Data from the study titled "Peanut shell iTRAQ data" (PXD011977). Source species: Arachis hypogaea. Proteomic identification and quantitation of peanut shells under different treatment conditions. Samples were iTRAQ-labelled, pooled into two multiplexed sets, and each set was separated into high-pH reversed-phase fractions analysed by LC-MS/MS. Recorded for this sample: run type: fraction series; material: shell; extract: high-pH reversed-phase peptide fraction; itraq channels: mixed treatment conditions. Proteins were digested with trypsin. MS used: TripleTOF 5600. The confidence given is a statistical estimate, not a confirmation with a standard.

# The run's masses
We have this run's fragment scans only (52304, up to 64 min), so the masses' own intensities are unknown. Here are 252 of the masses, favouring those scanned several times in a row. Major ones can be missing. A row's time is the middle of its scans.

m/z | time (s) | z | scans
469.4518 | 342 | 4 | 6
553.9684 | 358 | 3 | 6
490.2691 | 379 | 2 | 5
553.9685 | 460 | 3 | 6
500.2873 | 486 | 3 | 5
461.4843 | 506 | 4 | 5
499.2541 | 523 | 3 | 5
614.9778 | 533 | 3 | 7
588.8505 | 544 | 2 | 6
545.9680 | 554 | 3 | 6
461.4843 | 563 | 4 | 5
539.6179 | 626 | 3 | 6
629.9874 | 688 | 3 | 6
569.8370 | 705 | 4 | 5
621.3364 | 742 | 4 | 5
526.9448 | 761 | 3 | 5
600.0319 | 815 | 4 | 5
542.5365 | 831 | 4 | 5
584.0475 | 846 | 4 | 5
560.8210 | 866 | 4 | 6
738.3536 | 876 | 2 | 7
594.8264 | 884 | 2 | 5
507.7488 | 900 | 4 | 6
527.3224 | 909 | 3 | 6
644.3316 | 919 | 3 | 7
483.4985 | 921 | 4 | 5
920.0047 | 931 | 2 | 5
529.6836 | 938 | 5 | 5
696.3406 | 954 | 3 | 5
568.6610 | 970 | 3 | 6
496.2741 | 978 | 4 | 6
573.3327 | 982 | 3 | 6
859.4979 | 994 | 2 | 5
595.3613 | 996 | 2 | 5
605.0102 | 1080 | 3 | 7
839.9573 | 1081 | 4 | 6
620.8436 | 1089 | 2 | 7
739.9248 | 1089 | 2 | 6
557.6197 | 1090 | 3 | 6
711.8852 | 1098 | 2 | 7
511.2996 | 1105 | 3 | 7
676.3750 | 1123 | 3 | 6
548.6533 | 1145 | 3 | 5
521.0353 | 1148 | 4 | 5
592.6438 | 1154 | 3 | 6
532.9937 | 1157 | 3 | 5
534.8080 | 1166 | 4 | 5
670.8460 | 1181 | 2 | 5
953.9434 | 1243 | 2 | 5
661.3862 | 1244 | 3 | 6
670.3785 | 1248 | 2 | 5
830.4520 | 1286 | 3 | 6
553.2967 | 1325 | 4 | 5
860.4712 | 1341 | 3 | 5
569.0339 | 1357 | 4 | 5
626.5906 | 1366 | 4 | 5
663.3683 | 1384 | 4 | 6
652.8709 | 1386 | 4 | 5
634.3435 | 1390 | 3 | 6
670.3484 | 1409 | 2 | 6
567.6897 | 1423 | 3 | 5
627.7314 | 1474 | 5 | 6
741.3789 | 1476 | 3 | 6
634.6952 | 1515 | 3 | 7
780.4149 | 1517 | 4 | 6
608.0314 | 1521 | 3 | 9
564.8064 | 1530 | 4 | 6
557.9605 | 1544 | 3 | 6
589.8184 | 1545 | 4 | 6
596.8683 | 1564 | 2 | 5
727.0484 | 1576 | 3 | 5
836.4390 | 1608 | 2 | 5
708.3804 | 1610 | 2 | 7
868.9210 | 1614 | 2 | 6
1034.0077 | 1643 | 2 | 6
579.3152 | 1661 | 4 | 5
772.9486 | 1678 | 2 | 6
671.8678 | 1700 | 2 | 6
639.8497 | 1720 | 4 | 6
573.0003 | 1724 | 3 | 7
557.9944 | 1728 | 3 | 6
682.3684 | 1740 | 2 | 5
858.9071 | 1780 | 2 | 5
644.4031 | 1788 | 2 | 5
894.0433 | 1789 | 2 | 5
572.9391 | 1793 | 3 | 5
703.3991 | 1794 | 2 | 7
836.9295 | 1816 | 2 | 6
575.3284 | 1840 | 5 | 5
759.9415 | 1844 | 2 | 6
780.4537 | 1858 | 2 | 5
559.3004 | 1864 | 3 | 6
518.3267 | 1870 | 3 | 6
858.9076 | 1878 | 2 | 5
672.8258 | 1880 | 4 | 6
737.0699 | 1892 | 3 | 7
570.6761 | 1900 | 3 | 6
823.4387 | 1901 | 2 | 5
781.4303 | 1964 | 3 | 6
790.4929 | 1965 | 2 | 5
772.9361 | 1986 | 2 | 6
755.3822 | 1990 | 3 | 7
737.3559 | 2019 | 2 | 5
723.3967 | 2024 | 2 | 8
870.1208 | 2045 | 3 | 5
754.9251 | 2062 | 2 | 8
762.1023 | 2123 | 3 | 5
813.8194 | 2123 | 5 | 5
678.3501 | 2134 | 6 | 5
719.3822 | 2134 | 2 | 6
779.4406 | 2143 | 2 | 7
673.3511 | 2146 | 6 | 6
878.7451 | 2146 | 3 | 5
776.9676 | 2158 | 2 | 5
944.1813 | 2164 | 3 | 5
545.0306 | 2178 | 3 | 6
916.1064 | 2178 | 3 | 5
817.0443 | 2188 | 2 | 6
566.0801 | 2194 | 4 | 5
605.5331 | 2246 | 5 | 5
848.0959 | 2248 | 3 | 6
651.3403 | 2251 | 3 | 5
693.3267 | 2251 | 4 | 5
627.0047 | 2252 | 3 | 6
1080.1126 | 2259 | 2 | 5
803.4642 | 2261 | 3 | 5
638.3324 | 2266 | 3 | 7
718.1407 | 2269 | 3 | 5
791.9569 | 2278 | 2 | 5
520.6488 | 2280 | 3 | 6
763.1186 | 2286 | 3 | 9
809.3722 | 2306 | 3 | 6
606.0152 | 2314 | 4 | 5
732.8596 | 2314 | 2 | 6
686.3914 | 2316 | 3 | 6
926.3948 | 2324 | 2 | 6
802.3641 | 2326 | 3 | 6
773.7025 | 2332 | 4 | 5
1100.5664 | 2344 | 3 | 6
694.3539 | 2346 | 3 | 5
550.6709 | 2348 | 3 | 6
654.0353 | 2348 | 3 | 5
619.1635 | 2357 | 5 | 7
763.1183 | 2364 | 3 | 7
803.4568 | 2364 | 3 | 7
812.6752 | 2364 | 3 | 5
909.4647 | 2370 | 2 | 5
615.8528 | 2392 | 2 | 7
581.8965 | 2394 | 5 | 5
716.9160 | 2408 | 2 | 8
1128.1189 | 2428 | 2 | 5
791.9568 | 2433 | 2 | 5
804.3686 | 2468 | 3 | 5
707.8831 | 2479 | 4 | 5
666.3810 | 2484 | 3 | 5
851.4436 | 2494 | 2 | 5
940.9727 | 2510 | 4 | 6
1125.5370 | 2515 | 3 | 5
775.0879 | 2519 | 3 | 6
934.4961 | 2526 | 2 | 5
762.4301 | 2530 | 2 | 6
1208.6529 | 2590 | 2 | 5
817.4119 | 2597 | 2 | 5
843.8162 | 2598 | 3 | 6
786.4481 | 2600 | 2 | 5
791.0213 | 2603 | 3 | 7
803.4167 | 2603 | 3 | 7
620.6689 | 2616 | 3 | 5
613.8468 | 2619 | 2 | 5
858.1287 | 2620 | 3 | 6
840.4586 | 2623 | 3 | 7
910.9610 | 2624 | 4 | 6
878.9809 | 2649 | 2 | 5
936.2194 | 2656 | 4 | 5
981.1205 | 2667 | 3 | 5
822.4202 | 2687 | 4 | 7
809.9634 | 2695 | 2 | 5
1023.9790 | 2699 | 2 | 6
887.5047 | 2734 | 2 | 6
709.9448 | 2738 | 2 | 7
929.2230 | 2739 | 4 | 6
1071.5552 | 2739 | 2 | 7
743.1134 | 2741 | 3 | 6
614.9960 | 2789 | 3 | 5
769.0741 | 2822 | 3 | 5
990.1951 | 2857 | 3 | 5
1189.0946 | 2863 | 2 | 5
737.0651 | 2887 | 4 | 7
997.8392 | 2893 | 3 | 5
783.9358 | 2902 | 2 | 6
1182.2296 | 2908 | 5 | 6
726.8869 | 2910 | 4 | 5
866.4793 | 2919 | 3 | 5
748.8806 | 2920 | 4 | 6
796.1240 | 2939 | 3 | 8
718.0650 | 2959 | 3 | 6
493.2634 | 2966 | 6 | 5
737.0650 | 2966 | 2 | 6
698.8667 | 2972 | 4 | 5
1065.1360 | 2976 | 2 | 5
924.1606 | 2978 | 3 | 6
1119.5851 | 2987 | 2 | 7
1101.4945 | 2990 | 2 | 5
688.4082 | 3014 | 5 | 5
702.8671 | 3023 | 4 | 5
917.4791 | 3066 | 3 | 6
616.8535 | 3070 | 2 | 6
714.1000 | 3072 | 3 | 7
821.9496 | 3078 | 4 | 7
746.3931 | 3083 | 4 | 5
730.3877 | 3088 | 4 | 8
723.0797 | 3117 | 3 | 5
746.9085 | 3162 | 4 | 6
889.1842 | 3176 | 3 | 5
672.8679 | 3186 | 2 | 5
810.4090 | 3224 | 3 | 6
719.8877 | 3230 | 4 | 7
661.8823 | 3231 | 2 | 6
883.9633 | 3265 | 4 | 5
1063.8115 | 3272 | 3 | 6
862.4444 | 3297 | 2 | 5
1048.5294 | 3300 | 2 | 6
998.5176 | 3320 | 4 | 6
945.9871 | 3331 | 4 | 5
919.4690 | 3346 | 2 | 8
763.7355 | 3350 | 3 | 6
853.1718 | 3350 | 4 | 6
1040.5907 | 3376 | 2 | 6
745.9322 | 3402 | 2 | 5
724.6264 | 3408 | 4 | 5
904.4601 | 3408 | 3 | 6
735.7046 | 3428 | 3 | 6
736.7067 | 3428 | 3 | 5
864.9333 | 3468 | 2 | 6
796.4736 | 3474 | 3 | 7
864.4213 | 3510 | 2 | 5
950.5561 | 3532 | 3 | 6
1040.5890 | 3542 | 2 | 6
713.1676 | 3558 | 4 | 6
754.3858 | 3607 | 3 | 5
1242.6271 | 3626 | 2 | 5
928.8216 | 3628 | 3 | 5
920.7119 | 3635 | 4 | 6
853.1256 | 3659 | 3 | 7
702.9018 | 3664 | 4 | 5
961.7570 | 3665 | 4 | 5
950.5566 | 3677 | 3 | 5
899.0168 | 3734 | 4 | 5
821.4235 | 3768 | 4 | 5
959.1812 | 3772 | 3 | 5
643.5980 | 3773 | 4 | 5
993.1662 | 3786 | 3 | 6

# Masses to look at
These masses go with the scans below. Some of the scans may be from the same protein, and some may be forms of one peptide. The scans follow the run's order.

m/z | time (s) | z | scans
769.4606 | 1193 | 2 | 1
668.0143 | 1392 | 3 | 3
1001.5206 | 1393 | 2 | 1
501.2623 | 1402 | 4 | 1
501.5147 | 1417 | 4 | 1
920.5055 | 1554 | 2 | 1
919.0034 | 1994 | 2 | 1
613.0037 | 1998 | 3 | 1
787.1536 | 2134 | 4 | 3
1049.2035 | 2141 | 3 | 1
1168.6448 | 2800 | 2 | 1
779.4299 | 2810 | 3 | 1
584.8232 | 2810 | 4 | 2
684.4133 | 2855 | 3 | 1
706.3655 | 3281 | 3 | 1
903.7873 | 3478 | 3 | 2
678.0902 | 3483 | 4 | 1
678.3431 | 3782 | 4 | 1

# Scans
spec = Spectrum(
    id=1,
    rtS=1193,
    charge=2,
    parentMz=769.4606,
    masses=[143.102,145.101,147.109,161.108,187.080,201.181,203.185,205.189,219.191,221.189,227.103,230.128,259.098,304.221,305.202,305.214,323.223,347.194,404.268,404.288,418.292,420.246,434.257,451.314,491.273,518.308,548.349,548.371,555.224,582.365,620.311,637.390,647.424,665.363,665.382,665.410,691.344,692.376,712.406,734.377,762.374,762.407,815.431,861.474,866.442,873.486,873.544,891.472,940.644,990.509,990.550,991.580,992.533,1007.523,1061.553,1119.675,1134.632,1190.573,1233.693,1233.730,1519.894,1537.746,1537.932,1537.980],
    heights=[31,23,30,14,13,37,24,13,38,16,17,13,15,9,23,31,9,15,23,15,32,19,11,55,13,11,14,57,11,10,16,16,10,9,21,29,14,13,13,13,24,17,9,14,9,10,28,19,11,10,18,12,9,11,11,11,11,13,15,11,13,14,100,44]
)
Top hit: [+304.2054]-VNFPEVPK[+304.2054]
Assignment confidence: very strong, 98%
Also possible: nothing close
Source protein: RRM domain-containing protein (Ahy_B10g105838, A0A444X8Y8)
Marked peaks:
| m/z | ion |
|---|---|
| 404.288 | b1 |
| 451.314 | y1 |
| 548.371 | y2 |
| 637.390 | a3 |
| 647.424 | y3 |
| 665.382 | b3 |
| 873.486 | b5-18 |
| 873.544 | y5 |
| 891.472 | b5 |
| 990.550 | b6 |
| 1134.632 | y7 |

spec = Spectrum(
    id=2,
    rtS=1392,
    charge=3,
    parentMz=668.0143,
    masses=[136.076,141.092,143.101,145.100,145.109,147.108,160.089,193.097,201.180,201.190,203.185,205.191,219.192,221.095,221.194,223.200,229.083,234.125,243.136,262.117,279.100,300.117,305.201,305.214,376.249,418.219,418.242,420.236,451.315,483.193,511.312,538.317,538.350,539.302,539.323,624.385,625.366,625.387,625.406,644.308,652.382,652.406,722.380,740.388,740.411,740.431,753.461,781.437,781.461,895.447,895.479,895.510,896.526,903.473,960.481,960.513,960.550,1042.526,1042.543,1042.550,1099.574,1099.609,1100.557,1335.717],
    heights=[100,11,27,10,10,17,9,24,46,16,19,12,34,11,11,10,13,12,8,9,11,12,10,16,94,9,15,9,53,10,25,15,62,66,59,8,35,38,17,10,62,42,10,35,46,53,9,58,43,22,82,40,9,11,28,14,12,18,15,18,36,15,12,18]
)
Top hit: [+304.2054]-AYLENFGYDSSK[+304.2054]
Assignment confidence: very strong, 99%
Also possible: nothing close
Source protein: Lipocalin/cytosolic fatty-acid binding domain-containing protein (Ahy_A07g031359, A0A445C3N6)
Marked peaks:
| m/z | ion |
|---|---|
| 136.076 | Imm-Y |
| 234.125 | int. NF-28 |
| 262.117 | int. NF |
| 305.214 | intact tag |
| 376.249 | b1 |
| 451.315 | y1 |
| 511.312 | a2 |
| 538.350 | y2 |
| 625.387 | y3 |
| 652.406 | b3 |
| 740.411 | y4 |
| 781.437 | b4 |
| 895.479 | b5 |
| 903.473 | y5 |
| 960.481 | y6 |
| 1042.550 | b6 |
| 1099.574 | b7 |

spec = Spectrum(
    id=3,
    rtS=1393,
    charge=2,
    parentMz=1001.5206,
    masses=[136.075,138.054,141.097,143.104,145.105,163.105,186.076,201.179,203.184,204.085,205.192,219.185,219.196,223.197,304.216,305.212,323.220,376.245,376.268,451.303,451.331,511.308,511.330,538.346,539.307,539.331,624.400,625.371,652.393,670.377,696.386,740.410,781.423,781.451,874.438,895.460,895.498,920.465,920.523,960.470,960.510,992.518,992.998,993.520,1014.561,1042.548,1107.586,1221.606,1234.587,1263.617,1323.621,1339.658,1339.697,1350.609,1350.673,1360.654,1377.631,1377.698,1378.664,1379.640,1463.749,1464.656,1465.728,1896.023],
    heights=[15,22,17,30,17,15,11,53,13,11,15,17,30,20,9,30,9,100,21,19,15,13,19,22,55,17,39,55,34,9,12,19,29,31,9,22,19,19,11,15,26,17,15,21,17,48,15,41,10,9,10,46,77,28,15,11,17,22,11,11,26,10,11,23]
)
Same neutral mass as scan 2, in a different charge state and at about the same time. Shared peaks include scan 2's b1, b3, b4, b5, b6, y2, y3 and y4.
Top hit: [+304.2054]-AYLENFGYDSSK[+304.2054]
Assignment confidence: very strong, 99%
Also possible: nothing close
Source protein: Lipocalin/cytosolic fatty-acid binding domain-containing protein (Ahy_A07g031359, A0A445C3N6)
Marked peaks:
| m/z | ion |
|---|---|
| 136.075 | Imm-Y |
| 305.212 | intact tag |
| 376.245 | b1 |
| 538.346 | y2 |
| 539.307 | b2 |
| 624.400 | a3 |
| 625.371 | y3 |
| 652.393 | b3 |
| 740.410 | y4 |
| 781.451 | b4 |
| 895.498 | b5 |
| 960.510 | y6 |
| 992.518 | p-18^2+ |
| 992.998 | p-17^2+ |
| 1014.561 | a6 |
| 1042.548 | b6 |
| 1221.606 | y8 |
| 1350.673 | y9 |
| 1360.654 | b9-17 |
| 1463.749 | y10 |

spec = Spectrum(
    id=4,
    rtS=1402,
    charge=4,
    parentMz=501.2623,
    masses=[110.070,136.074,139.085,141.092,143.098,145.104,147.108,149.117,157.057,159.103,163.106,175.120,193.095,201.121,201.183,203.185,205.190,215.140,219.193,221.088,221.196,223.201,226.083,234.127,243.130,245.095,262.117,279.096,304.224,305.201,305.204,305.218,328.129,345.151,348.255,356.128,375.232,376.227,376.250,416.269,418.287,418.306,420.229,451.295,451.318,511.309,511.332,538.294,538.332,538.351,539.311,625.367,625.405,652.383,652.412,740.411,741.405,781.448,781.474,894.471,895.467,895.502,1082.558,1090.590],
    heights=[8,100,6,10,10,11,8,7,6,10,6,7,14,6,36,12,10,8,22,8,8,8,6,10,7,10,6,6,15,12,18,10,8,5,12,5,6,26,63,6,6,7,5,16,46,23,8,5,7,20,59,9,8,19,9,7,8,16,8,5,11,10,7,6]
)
The same neutral mass as scan 2, at another charge and at about the same time. Shared peaks include that scan's b1, b4, y1, y2 and y4.
Top hit: [+304.2054]-AYLENFGYDSSK[+304.2054]
Assignment confidence: very strong, 99%
Also possible: nothing close
Source protein: Lipocalin/cytosolic fatty-acid binding domain-containing protein (Ahy_A07g031359, A0A445C3N6)
Marked peaks:
| m/z | ion |
|---|---|
| 136.074 | Imm-Y |
| 262.117 | int. NF |
| 279.096 | int. YD |
| 348.255 | a1 |
| 376.250 | b1 |
| 451.318 | y1 |
| 538.351 | y2 |
| 539.311 | b2 |
| 740.411 | y4 |
| 781.448 | b4 |
| 1082.558 | b7-17 |

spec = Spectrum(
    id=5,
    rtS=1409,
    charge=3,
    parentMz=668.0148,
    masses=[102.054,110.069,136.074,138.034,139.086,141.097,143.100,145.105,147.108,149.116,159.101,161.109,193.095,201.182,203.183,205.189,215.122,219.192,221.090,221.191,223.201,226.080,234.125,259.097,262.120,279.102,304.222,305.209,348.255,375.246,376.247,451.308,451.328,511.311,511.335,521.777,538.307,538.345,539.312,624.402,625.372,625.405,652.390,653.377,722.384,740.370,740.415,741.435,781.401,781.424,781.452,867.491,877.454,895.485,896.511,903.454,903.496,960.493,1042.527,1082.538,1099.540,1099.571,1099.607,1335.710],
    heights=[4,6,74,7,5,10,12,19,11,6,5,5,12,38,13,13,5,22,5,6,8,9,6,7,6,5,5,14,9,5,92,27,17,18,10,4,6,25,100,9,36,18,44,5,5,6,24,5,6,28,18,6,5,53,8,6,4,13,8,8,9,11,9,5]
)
Same precursor as scan 2 and at about the same time. Recurring here: scan 2's b1, b4, b5, b7, y2, y3, y4 and y6.
Top hit: [+304.2054]-AYLENFGYDSSK[+304.2054]
Assignment confidence: very strong, 99%
Also possible: nothing close
Source protein: Lipocalin/cytosolic fatty-acid binding domain-containing protein (Ahy_A07g031359, A0A445C3N6)
Marked peaks:
| m/z | ion |
|---|---|
| 102.054 | Imm-E |
| 136.074 | Imm-Y |
| 221.090 | int. GY |
| 234.125 | int. NF-28 |
| 262.120 | int. NF |
| 348.255 | a1 |
| 376.247 | b1 |
| 511.311 | a2 |
| 538.345 | y2 |
| 539.312 | b2 |
| 624.402 | a3 |
| 625.372 | y3 |
| 652.390 | b3 |
| 740.415 | y4 |
| 781.452 | b4 |
| 867.491 | a5 |
| 895.485 | b5 |
| 960.493 | y6 |
| 1082.538 | b7-17 |
| 1099.571 | b7 |

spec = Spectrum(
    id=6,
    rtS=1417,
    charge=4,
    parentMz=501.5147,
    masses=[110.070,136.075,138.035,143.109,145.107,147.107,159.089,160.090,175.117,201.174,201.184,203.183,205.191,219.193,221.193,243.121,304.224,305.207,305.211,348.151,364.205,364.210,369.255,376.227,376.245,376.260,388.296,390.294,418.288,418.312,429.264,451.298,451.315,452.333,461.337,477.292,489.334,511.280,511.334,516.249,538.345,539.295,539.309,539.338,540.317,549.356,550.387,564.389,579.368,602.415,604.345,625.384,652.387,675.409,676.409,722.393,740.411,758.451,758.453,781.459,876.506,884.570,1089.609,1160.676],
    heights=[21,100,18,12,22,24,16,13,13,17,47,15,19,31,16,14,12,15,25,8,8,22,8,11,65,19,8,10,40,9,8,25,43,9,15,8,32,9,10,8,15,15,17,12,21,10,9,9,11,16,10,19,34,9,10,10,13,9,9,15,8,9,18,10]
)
Top hit: [+304.2054]-AYLENFGYDSSK[+304.2054] selected as M+1
Assignment confidence: strong, 95%
Also possible: nothing close
Source protein: Lipocalin/cytosolic fatty-acid binding domain-containing protein (Ahy_A07g031359, A0A445C3N6)
Marked peaks:
| m/z | ion |
|---|---|
| 136.075 | Imm-Y |
| 305.211 | intact tag |
| 376.245 | b1 |
| 451.315 | y1 |
| 538.345 | y2 |
| 539.309 | b2 |
| 540.317 | b2 M+1 |
| 625.384 | y3 |
| 652.387 | b3 |
| 722.393 | y4-18 |
| 740.411 | y4 |

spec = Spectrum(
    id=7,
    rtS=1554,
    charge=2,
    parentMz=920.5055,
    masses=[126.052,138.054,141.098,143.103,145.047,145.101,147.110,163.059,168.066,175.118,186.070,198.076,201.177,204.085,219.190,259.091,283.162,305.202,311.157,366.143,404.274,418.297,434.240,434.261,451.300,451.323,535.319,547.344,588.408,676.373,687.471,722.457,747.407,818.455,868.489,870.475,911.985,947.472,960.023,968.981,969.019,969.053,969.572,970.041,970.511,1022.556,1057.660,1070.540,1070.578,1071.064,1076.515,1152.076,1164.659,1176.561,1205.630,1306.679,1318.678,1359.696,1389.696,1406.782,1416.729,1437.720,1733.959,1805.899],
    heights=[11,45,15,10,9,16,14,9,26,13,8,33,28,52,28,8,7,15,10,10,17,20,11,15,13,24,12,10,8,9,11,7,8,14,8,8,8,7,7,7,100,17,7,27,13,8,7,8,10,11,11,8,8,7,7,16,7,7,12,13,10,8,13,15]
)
Top hit: [+304.2054]-ELEAAEEEIAK[+304.2054]
Assignment confidence: strong, 90%
Also possible: nothing close
Source protein: a variant or close relative of protein-disulfide reductase (Ahy_B03g062769, A0A444ZVS4)
Marked peaks:
| m/z | ion |
|---|---|
| 434.261 | b1 |
| 451.323 | y1 |
| 547.344 | b2 |
| 676.373 | b3 |
| 747.407 | b4 |
| 818.455 | b5 |
| 911.985 | p-17^2+ |
| 1022.556 | y6 |
| 1164.659 | y8 |
| 1318.678 | b9 |
| 1389.696 | b10 |
| 1406.782 | y10 |

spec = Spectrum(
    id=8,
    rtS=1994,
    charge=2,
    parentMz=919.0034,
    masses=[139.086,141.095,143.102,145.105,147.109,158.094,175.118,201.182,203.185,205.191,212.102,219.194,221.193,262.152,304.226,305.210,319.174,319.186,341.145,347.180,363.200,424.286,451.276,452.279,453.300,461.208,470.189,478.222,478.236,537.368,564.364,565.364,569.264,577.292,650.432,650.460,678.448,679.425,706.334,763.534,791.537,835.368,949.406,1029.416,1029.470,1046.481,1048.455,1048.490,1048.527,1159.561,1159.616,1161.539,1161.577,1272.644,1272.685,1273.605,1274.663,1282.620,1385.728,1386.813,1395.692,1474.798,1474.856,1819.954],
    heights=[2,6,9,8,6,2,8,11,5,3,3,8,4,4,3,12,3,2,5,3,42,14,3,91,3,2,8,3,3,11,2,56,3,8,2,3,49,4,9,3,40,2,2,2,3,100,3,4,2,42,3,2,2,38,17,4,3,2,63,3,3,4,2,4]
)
Top hit: [+304.2054]-FIILPNEEVDTSR
Assignment confidence: very strong, 99%
Also possible: nothing close
Source protein: Multicopper oxidase (Ahy_B09g099950, A0A444XV81)
Marked peaks:
| m/z | ion |
|---|---|
| 158.094 | y1-17 |
| 175.118 | y1 |
| 212.102 | int. PN |
| 262.152 | y2 |
| 305.210 | intact tag |
| 341.145 | int. PNE |
| 363.200 | y3 |
| 424.286 | a1 |
| 452.279 | b1 |
| 470.189 | int. PNEE |
| 478.222 | y4 |
| 537.368 | a2 |
| 565.364 | b2 |
| 577.292 | y5 |
| 650.460 | a3 |
| 678.448 | b3 |
| 706.334 | y6 |
| 763.534 | a4 |
| 791.537 | b4 |
| 835.368 | y7 |
| 949.406 | y8 |
| 1046.481 | y9 |
| 1159.561 | y10 |
| 1272.644 | y11 |
| 1385.728 | y12 |
| 1474.798 | b10 |

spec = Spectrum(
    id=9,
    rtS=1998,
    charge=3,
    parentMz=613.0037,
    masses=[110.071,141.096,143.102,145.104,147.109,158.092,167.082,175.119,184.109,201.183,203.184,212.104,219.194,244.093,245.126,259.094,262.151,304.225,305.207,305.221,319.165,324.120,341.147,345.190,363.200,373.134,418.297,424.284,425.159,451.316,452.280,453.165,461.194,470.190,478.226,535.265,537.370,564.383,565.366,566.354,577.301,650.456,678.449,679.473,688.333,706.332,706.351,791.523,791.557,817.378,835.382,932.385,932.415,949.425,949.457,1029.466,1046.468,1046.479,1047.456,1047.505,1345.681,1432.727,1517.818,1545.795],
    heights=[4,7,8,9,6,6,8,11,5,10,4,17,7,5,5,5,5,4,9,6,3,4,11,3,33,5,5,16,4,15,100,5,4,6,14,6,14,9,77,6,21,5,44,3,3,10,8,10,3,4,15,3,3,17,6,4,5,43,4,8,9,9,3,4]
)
Same neutral mass as scan 8, in a different charge state and at about the same time. Shared peaks include that scan's y2, y3, y4, y5, y6, y7, y8 and y9.
Top hit: [+304.2054]-FIILPNEEVDTSR
Assignment confidence: very strong, 99%
Also possible: nothing close
Source protein: Multicopper oxidase (Ahy_B09g099950, A0A444XV81)
Marked peaks:
| m/z | ion |
|---|---|
| 158.092 | y1-17 |
| 175.119 | y1 |
| 184.109 | int. PN-28 |
| 212.104 | int. PN |
| 244.093 | int. NE |
| 245.126 | y2-17 |
| 259.094 | int. EE |
| 262.151 | y2 |
| 341.147 | int. PNE |
| 345.190 | y3-18 |
| 363.200 | y3 |
| 373.134 | int. NEE |
| 424.284 | a1 |
| 452.280 | b1 |
| 461.194 | y4-17 |
| 470.190 | int. PNEE |
| 478.226 | y4 |
| 537.370 | a2 |
| 565.366 | b2 |
| 577.301 | y5 |
| 650.456 | a3 |
| 678.449 | b3 |
| 688.333 | y6-18 |
| 706.332 | y6 |
| 791.523 | b4 |
| 817.378 | y7-18 |
| 835.382 | y7 |
| 932.385 | y8-17 |
| 949.425 | y8 |
| 1046.479 | y9 |

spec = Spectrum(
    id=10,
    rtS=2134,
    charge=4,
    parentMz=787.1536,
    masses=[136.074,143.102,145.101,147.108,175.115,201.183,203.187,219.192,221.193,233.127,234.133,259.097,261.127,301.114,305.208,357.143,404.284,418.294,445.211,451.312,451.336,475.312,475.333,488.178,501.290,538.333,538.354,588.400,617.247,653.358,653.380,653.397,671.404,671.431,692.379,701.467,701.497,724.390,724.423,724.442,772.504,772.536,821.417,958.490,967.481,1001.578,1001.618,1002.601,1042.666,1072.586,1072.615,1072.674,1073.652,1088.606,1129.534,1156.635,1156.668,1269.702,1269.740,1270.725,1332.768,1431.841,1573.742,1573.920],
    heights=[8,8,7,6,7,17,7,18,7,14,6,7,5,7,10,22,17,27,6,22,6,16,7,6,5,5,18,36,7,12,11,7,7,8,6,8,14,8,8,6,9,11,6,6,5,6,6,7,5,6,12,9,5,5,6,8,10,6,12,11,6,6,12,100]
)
Top hit: [+304.2054]-VAILANDAPYPYPSGDMVNEAN[+0.9840]SK[+304.2054]
Assignment confidence: very strong, 98%
Also possible: nothing close
Source protein: Multicopper oxidase (Ahy_B09g099950, A0A444XV81)
Marked peaks:
| m/z | ion |
|---|---|
| 136.074 | Imm-Y |
| 301.114 | int. AND |
| 357.143 | int. PSGD |
| 404.284 | b1 |
| 445.211 | int. PYPS |
| 451.312 | y1 |
| 475.312 | b2 |
| 538.354 | y2 |
| 588.400 | b3 |
| 653.380 | y3 |
| 701.497 | b4 |
| 724.423 | y4 |
| 772.536 | b5 |
| 967.481 | y6 |
| 1001.578 | b7 |
| 1072.615 | b8 |
| 1332.768 | b10 |

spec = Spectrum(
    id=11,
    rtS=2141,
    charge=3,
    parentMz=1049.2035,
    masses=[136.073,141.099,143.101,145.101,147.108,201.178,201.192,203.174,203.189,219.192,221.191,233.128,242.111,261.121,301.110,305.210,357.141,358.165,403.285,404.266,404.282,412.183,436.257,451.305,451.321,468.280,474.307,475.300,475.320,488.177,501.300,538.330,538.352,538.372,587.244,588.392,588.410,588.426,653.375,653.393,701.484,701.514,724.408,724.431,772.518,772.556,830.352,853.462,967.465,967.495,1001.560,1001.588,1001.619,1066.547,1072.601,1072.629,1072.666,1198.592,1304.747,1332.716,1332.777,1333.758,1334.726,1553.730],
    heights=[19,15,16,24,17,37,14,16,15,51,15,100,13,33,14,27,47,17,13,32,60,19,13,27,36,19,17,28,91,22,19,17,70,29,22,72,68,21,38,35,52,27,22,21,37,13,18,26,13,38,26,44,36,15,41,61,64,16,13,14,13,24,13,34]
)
The same neutral mass as scan 10, at another charge and at about the same time. Recurring here: scan 10's b4, b7, b8, y1, y2, y3, y4 and y6.
Top hit: [+304.2054]-VAILANDAPYPYPSGDMVNEAN[+0.9840]SK[+304.2054]
Assignment confidence: very strong, 99%
Also possible: nothing close
Source protein: Multicopper oxidase (Ahy_B09g099950, A0A444XV81)
Marked peaks:
| m/z | ion |
|---|---|
| 136.073 | Imm-Y |
| 242.111 | int. PSG |
| 305.210 | intact tag |
| 357.141 | int. PSGD |
| 404.282 | b1 |
| 451.321 | y1 |
| 475.320 | b2 |
| 488.177 | int. PSGDM |
| 538.352 | y2 |
| 587.244 | int. PSGDMV |
| 588.410 | b3 |
| 653.375 | y3 |
| 701.484 | b4 |
| 724.408 | y4 |
| 772.518 | b5 |
| 853.462 | y5 |
| 967.495 | y6 |
| 1001.588 | b7 |
| 1066.547 | y7 |
| 1072.629 | b8 |
| 1553.730 | y12 |

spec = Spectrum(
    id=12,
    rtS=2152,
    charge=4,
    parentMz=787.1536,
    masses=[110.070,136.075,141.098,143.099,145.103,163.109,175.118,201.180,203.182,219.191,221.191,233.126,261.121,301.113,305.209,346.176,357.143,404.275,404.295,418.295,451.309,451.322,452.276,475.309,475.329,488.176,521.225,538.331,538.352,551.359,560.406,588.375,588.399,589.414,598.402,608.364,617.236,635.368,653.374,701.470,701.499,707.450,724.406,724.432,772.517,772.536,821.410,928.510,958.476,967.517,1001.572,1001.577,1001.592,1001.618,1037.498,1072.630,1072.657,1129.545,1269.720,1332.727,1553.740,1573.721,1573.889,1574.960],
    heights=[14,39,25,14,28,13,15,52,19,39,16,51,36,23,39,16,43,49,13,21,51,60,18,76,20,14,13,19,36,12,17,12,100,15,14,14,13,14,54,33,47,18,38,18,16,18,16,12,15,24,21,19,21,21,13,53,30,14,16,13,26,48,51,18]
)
The same precursor as scan 10 and at about the same time. The peaks in common include that scan's b2, b3, b4, b7, b8, y1, y2 and y3.
Top hit: [+304.2054]-VAILANDAPYPYPSGDMVNEAN[+0.9840]SK[+304.2054]
Assignment confidence: very strong, 98%
Also possible: nothing close
Source protein: Multicopper oxidase (Ahy_B09g099950, A0A444XV81)
Marked peaks:
| m/z | ion |
|---|---|
| 136.075 | Imm-Y |
| 301.113 | int. AND |
| 357.143 | int. PSGD |
| 404.275 | b1 |
| 451.322 | y1 |
| 475.309 | b2 |
| 538.352 | y2 |
| 560.406 | a3 |
| 588.399 | b3 |
| 635.368 | y3-18 |
| 653.374 | y3 |
| 701.499 | b4 |
| 724.406 | y4 |
| 772.517 | b5 |
| 967.517 | y6 |
| 1001.592 | b7 |
| 1037.498 | y16^2+ |
| 1072.630 | b8 |
| 1332.727 | b10 |
| 1553.740 | y12 |

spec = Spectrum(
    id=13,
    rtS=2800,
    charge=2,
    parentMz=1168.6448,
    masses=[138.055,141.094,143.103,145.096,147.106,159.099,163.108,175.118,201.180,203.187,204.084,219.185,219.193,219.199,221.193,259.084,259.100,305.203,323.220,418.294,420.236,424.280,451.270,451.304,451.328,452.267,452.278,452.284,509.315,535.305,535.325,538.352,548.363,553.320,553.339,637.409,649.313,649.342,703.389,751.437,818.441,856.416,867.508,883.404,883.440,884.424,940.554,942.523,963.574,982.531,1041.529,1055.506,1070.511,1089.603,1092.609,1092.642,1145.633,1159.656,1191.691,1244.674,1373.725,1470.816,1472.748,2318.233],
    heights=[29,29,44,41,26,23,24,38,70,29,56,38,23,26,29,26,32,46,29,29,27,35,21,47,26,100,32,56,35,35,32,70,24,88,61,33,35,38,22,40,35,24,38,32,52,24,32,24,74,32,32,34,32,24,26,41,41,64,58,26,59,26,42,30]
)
Top hit: [+304.2054]-FTPTLVEVYDETVSK[+304.2054]
Assignment confidence: very strong, 99%
Also possible: nothing close
Source protein: protein-disulfide reductase (Ahy_B03g062769, A0A444ZVS4)
Marked peaks:
| m/z | ion |
|---|---|
| 424.280 | a1 |
| 452.284 | b1 |
| 535.325 | b2-18 |
| 538.352 | y2 |
| 553.320 | b2 |
| 637.409 | y3 |
| 751.437 | b4 |
| 867.508 | y5 |
| 963.574 | b6 |
| 982.531 | y6 |
| 1092.609 | b7 |
| 1159.656 | p-18^2+ |
| 1191.691 | b8 |
| 1244.674 | y8 |
| 1373.725 | y9 |

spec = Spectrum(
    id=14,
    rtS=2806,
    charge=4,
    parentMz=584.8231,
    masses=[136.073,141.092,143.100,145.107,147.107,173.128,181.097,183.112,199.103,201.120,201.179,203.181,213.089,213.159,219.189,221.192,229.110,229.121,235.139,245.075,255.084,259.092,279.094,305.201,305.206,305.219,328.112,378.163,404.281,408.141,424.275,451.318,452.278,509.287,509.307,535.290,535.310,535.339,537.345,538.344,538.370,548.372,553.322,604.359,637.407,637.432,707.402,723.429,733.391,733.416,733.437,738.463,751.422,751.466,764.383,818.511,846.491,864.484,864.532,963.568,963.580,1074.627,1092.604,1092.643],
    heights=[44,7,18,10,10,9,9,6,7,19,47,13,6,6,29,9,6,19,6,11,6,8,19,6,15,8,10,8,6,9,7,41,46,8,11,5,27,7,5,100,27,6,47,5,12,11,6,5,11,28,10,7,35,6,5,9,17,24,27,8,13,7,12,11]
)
The same neutral mass as scan 13, at another charge and at about the same time. Shared peaks include that scan's b1, b2, b4, b6, y2 and y3.
Top hit: [+304.2054]-FTPTLVEVYDETVSK[+304.2054]
Assignment confidence: very strong, 99%
Also possible: nothing close
Source protein: protein-disulfide reductase (Ahy_B03g062769, A0A444ZVS4)
Marked peaks:
| m/z | ion |
|---|---|
| 136.073 | Imm-Y |
| 173.128 | int. TV-28 |
| 183.112 | int. TV-18 |
| 201.120 | int. TV |
| 213.159 | int. LV |
| 245.075 | int. DE |
| 279.094 | int. YD |
| 378.163 | int. VYD |
| 408.141 | int. YDE |
| 451.318 | y1 |
| 452.278 | b1 |
| 535.310 | b2-18 |
| 538.344 | y2 |
| 553.322 | b2 |
| 637.407 | y3 |
| 723.429 | a4 |
| 733.416 | b4-18 |
| 738.463 | y4 |
| 751.422 | b4 |
| 846.491 | b5-18 |
| 963.580 | b6 |
| 1074.627 | b7-18 |
| 1092.643 | b7 |

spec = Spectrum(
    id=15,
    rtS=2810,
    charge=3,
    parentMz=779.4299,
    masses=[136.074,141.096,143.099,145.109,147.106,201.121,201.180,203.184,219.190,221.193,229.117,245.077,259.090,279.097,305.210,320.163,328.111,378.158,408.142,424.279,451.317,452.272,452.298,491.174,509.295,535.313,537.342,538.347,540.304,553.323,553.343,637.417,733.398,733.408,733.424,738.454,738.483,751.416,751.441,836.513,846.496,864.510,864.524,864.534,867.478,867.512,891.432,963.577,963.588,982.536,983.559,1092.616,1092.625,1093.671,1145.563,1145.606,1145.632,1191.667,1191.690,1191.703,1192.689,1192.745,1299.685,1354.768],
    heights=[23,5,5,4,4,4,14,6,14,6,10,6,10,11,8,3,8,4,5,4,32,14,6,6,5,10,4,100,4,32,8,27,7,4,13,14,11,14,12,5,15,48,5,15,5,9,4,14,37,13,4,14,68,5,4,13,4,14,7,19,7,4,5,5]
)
The same neutral mass as scan 14, at another charge and at about the same time. Recurring here: scan 14's b1, b2, b6, b7, y1, y2, y3 and y4.
Top hit: [+304.2054]-FTPTLVEVYDETVSK[+304.2054]
Assignment confidence: very strong, 99%
Also possible: nothing close
Source protein: protein-disulfide reductase (Ahy_B03g062769, A0A444ZVS4)
Marked peaks:
| m/z | ion |
|---|---|
| 136.074 | Imm-Y |
| 201.121 | int. TV |
| 229.117 | int. VE |
| 245.077 | int. DE |
| 279.097 | int. YD |
| 305.210 | intact tag |
| 408.142 | int. YDE |
| 424.279 | a1 |
| 451.317 | y1 |
| 452.272 | b1 |
| 535.313 | b2-18 |
| 538.347 | y2 |
| 540.304 | int. PTLVE |
| 553.323 | b2 |
| 637.417 | y3 |
| 733.424 | b4-18 |
| 738.454 | y4 |
| 751.441 | b4 |
| 836.513 | a5 |
| 846.496 | b5-18 |
| 864.510 | b5 |
| 867.512 | y5 |
| 963.577 | b6 |
| 982.536 | y6 |
| 1092.625 | b7 |
| 1145.606 | y7 |
| 1191.690 | b8 |
| 1192.689 | b8 M+1 |
| 1354.768 | b9 |

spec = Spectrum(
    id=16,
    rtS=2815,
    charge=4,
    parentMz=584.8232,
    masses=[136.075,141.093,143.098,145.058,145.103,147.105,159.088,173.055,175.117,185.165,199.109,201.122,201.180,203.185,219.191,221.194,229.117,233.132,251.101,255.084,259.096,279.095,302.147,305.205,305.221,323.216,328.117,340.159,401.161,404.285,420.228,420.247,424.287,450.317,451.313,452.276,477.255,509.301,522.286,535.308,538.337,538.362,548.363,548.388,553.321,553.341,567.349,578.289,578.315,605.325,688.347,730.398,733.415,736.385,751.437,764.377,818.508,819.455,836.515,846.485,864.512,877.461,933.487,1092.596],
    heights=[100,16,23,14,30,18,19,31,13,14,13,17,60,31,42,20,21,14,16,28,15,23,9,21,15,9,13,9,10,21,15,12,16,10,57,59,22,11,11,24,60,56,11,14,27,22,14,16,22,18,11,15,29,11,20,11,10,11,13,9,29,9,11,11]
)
Same precursor as scan 14 and at about the same time. The peaks in common include that scan's b1, b2, y1 and y2.
Top hit: [+304.2054]-FTPTLVEVYDETVSK[+304.2054]
Assignment confidence: strong, 90%
Also possible: nothing close
Source protein: protein-disulfide reductase (Ahy_B03g062769, A0A444ZVS4)
Marked peaks:
| m/z | ion |
|---|---|
| 136.075 | Imm-Y |
| 424.287 | a1 |
| 451.313 | y1 |
| 452.276 | b1 |
| 535.308 | b2-18 |
| 538.337 | y2 |
| 553.321 | b2 |
| 733.415 | b4-18 |
| 836.515 | a5 |
| 846.485 | b5-18 |
| 864.512 | b5 |
| 1092.596 | b7 |

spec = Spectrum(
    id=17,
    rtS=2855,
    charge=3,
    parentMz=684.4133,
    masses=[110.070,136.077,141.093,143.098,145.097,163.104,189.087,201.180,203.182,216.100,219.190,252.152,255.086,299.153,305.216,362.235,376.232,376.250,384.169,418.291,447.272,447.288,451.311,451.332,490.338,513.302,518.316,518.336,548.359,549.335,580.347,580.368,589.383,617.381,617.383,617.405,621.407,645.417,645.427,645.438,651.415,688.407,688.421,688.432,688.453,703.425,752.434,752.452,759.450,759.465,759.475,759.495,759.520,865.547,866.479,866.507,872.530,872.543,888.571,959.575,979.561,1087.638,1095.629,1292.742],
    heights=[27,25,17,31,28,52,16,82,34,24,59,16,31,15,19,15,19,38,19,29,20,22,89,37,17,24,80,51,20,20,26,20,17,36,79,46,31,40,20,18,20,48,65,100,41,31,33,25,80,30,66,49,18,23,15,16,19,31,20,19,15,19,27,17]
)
Top hit: [+304.2054]-AAAVAALSQVLTAEK[+304.2054]
Assignment confidence: very strong, 99%
Also possible: nothing close
Source protein: HP domain-containing protein (Ahy_A06g026783, A0A445CLM5)
Marked peaks:
| m/z | ion |
|---|---|
| 376.250 | b1 |
| 447.288 | b2 |
| 451.311 | y1 |
| 490.338 | a3 |
| 518.316 | b3 |
| 580.368 | y2 |
| 617.383 | b4 |
| 688.432 | b5 |
| 752.452 | y4 |
| 759.465 | b6 |
| 872.543 | b7 |
| 959.575 | b8 |
| 1087.638 | b9 |

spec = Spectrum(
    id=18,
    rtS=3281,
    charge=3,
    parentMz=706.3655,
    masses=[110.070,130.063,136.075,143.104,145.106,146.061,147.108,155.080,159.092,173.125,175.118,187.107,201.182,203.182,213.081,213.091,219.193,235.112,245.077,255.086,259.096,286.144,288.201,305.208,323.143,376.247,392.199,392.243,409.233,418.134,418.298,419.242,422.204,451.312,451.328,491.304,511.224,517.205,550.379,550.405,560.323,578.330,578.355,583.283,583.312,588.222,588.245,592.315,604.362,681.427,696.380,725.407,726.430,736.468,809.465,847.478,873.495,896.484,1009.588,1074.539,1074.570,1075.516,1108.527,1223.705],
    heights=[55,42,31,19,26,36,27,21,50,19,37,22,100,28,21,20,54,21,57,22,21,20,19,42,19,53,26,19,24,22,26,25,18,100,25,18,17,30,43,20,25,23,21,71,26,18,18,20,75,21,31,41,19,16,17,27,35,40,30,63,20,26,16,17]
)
Top hit: [+42.0106]-MEDVAVAHNVLSLLSSPHR
Assignment confidence: very strong, 99%
Also possible: nothing close
Source protein: protein-disulfide reductase (Ahy_B03g062769, A0A444ZVS4)
Marked peaks:
| m/z | ion |
|---|---|
| 110.070 | Imm-H |
| 146.061 | a1 |
| 175.118 | y1 |
| 392.199 | y3-17 |
| 409.233 | y3 |
| 418.134 | b3 |
| 517.205 | b4 |
| 583.283 | y5 |
| 588.222 | b5 |
| 696.380 | y6 |
| 809.465 | y7 |
| 896.484 | y8 |
| 1009.588 | y9 |
| 1108.527 | b10 |

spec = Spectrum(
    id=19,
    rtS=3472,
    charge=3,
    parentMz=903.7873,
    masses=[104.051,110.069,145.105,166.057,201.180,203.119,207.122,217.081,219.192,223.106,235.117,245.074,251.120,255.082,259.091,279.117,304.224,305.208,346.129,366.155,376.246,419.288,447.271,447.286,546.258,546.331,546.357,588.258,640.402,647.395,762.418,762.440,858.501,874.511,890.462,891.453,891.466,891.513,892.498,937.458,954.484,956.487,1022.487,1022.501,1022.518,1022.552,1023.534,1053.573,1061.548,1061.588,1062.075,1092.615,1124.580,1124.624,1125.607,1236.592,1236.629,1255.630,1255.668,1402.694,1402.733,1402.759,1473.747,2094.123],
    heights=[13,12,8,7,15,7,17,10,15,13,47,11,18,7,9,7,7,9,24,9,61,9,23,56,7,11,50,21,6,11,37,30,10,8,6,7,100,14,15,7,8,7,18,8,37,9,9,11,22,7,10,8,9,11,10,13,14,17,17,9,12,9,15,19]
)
Top hit: [+304.2054]-AAVTDEMVDAFMAVRPLPHMFG
Assignment confidence: very strong, 99%
Also possible: nothing close
Source protein: Tryptophan--tRNA ligase, cytoplasmic (Ahy_A09g046200, A0A445BP44)
Marked peaks:
| m/z | ion |
|---|---|
| 104.051 | Imm-M |
| 110.069 | Imm-H |
| 207.122 | int. PH-28 |
| 217.081 | int. TD |
| 223.106 | y2 |
| 235.117 | int. PH |
| 245.074 | int. DE |
| 251.120 | int. FM-28 |
| 279.117 | int. FM |
| 376.246 | b1 |
| 419.288 | a2 |
| 447.286 | b2 |
| 546.357 | b3 |
| 588.258 | y5 |
| 647.395 | b4 |
| 762.440 | b5 |
| 891.466 | b6 |
| 937.458 | y8-17 |
| 954.484 | y8 |
| 956.487 | b15^2+ |
| 1022.518 | b7 |
| 1053.573 | y9 |
| 1061.548 | b17^2+ |
| 1124.624 | y10 |
| 1236.592 | b9 |
| 1255.630 | y11 |
| 1402.694 | y12 |
| 1473.747 | y13 |

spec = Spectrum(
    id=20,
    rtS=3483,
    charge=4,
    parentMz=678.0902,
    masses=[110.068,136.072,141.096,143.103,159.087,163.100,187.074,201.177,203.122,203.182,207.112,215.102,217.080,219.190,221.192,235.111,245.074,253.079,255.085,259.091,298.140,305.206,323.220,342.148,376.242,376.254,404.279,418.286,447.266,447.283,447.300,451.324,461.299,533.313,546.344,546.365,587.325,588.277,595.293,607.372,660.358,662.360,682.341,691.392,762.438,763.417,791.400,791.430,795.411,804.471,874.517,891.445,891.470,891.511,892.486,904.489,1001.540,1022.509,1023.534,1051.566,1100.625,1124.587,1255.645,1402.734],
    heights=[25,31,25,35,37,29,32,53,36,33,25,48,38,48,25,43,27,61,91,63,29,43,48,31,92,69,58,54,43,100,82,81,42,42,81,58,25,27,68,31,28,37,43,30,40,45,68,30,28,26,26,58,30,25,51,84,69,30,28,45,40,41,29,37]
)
Same neutral mass as scan 19, at another charge and at about the same time. The peaks in common include scan 19's b1, b2, b3, b5, b6, b7 and y11.
Top hit: [+304.2054]-AAVTDEMVDAFMAVRPLPHMFG
Assignment confidence: strong, 90%
Also possible: nothing close
Source protein: Tryptophan--tRNA ligase, cytoplasmic (Ahy_A09g046200, A0A445BP44)
Marked peaks:
| m/z | ion |
|---|---|
| 110.068 | Imm-H |
| 376.254 | b1 |
| 447.283 | b2 |
| 546.365 | b3 |
| 762.438 | b5 |
| 891.470 | b6 |
| 1022.509 | b7 |
| 1124.587 | y10 |
| 1255.645 | y11 |
| 1402.734 | y12 |

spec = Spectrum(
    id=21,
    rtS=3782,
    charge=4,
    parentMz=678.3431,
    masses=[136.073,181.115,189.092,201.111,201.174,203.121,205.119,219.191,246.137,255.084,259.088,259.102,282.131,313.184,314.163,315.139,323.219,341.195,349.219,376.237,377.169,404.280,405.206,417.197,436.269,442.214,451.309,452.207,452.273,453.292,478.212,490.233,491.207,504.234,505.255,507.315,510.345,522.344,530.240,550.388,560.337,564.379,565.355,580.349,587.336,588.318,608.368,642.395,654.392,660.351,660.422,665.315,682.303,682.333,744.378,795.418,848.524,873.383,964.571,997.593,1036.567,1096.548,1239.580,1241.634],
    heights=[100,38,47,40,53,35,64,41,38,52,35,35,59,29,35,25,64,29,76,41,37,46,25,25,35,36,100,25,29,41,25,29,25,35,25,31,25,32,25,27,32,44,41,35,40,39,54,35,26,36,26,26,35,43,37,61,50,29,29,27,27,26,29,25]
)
Top hit: not identified

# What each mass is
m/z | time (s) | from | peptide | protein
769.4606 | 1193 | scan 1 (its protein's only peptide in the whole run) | [+304.2054]-VNFPEVPK[+304.2054] | RRM domain-containing protein (A0A444X8Y8) (rests on one peptide)
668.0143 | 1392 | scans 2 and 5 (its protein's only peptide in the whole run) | [+304.2054]-AYLENFGYDSSK[+304.2054] | Lipocalin/cytosolic fatty-acid binding domain-containing protein (A0A445C3N6) (rests on one peptide)
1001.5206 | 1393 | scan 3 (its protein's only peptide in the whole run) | [+304.2054]-AYLENFGYDSSK[+304.2054] | Lipocalin/cytosolic fatty-acid binding domain-containing protein (A0A445C3N6) (rests on one peptide)
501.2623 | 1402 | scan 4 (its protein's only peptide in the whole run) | [+304.2054]-AYLENFGYDSSK[+304.2054] | Lipocalin/cytosolic fatty-acid binding domain-containing protein (A0A445C3N6) (rests on one peptide)
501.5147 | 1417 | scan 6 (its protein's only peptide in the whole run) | [+304.2054]-AYLENFGYDSSK[+304.2054] selected as M+1 | Lipocalin/cytosolic fatty-acid binding domain-containing protein (A0A445C3N6) (rests on one peptide)
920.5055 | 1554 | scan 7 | [+304.2054]-ELEAAEEEIAK[+304.2054] | a variant or close relative of protein-disulfide reductase (A0A444ZVS4)
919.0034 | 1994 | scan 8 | [+304.2054]-FIILPNEEVDTSR | Multicopper oxidase (A0A444XV81)
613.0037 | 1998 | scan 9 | [+304.2054]-FIILPNEEVDTSR | Multicopper oxidase (A0A444XV81)
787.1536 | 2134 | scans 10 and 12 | [+304.2054]-VAILANDAPYPYPSGDMVNEAN[+0.9840]SK[+304.2054] | Multicopper oxidase (A0A444XV81)
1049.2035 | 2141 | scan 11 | [+304.2054]-VAILANDAPYPYPSGDMVNEAN[+0.9840]SK[+304.2054] | Multicopper oxidase (A0A444XV81)
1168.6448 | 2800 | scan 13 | [+304.2054]-FTPTLVEVYDETVSK[+304.2054] | protein-disulfide reductase (A0A444ZVS4)
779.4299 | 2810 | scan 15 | [+304.2054]-FTPTLVEVYDETVSK[+304.2054] | protein-disulfide reductase (A0A444ZVS4)
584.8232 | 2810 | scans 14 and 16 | [+304.2054]-FTPTLVEVYDETVSK[+304.2054] | protein-disulfide reductase (A0A444ZVS4)
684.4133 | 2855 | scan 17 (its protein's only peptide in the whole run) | [+304.2054]-AAAVAALSQVLTAEK[+304.2054] | HP domain-containing protein (A0A445CLM5) (rests on one peptide)
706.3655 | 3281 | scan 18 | [+42.0106]-MEDVAVAHNVLSLLSSPHR | protein-disulfide reductase (A0A444ZVS4)
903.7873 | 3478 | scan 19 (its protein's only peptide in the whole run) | [+304.2054]-AAVTDEMVDAFMAVRPLPHMFG | Tryptophan--tRNA ligase, cytoplasmic (A0A445BP44) (rests on one peptide)
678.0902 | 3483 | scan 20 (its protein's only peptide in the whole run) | [+304.2054]-AAVTDEMVDAFMAVRPLPHMFG | Tryptophan--tRNA ligase, cytoplasmic (A0A445BP44) (rests on one peptide)
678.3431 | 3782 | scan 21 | unknown | -

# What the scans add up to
- Scans 7, 13, 14, 15, 16 and 18: 3 peptides of protein-disulfide reductase (Ahy_B03g062769, A0A444ZVS4) or of its close relatives.
- Scans 8, 9, 10, 11 and 12: 2 peptides of Multicopper oxidase (Ahy_B09g099950, A0A444XV81). These scans cover residues 352-375 and 379-391 of its 576 residues.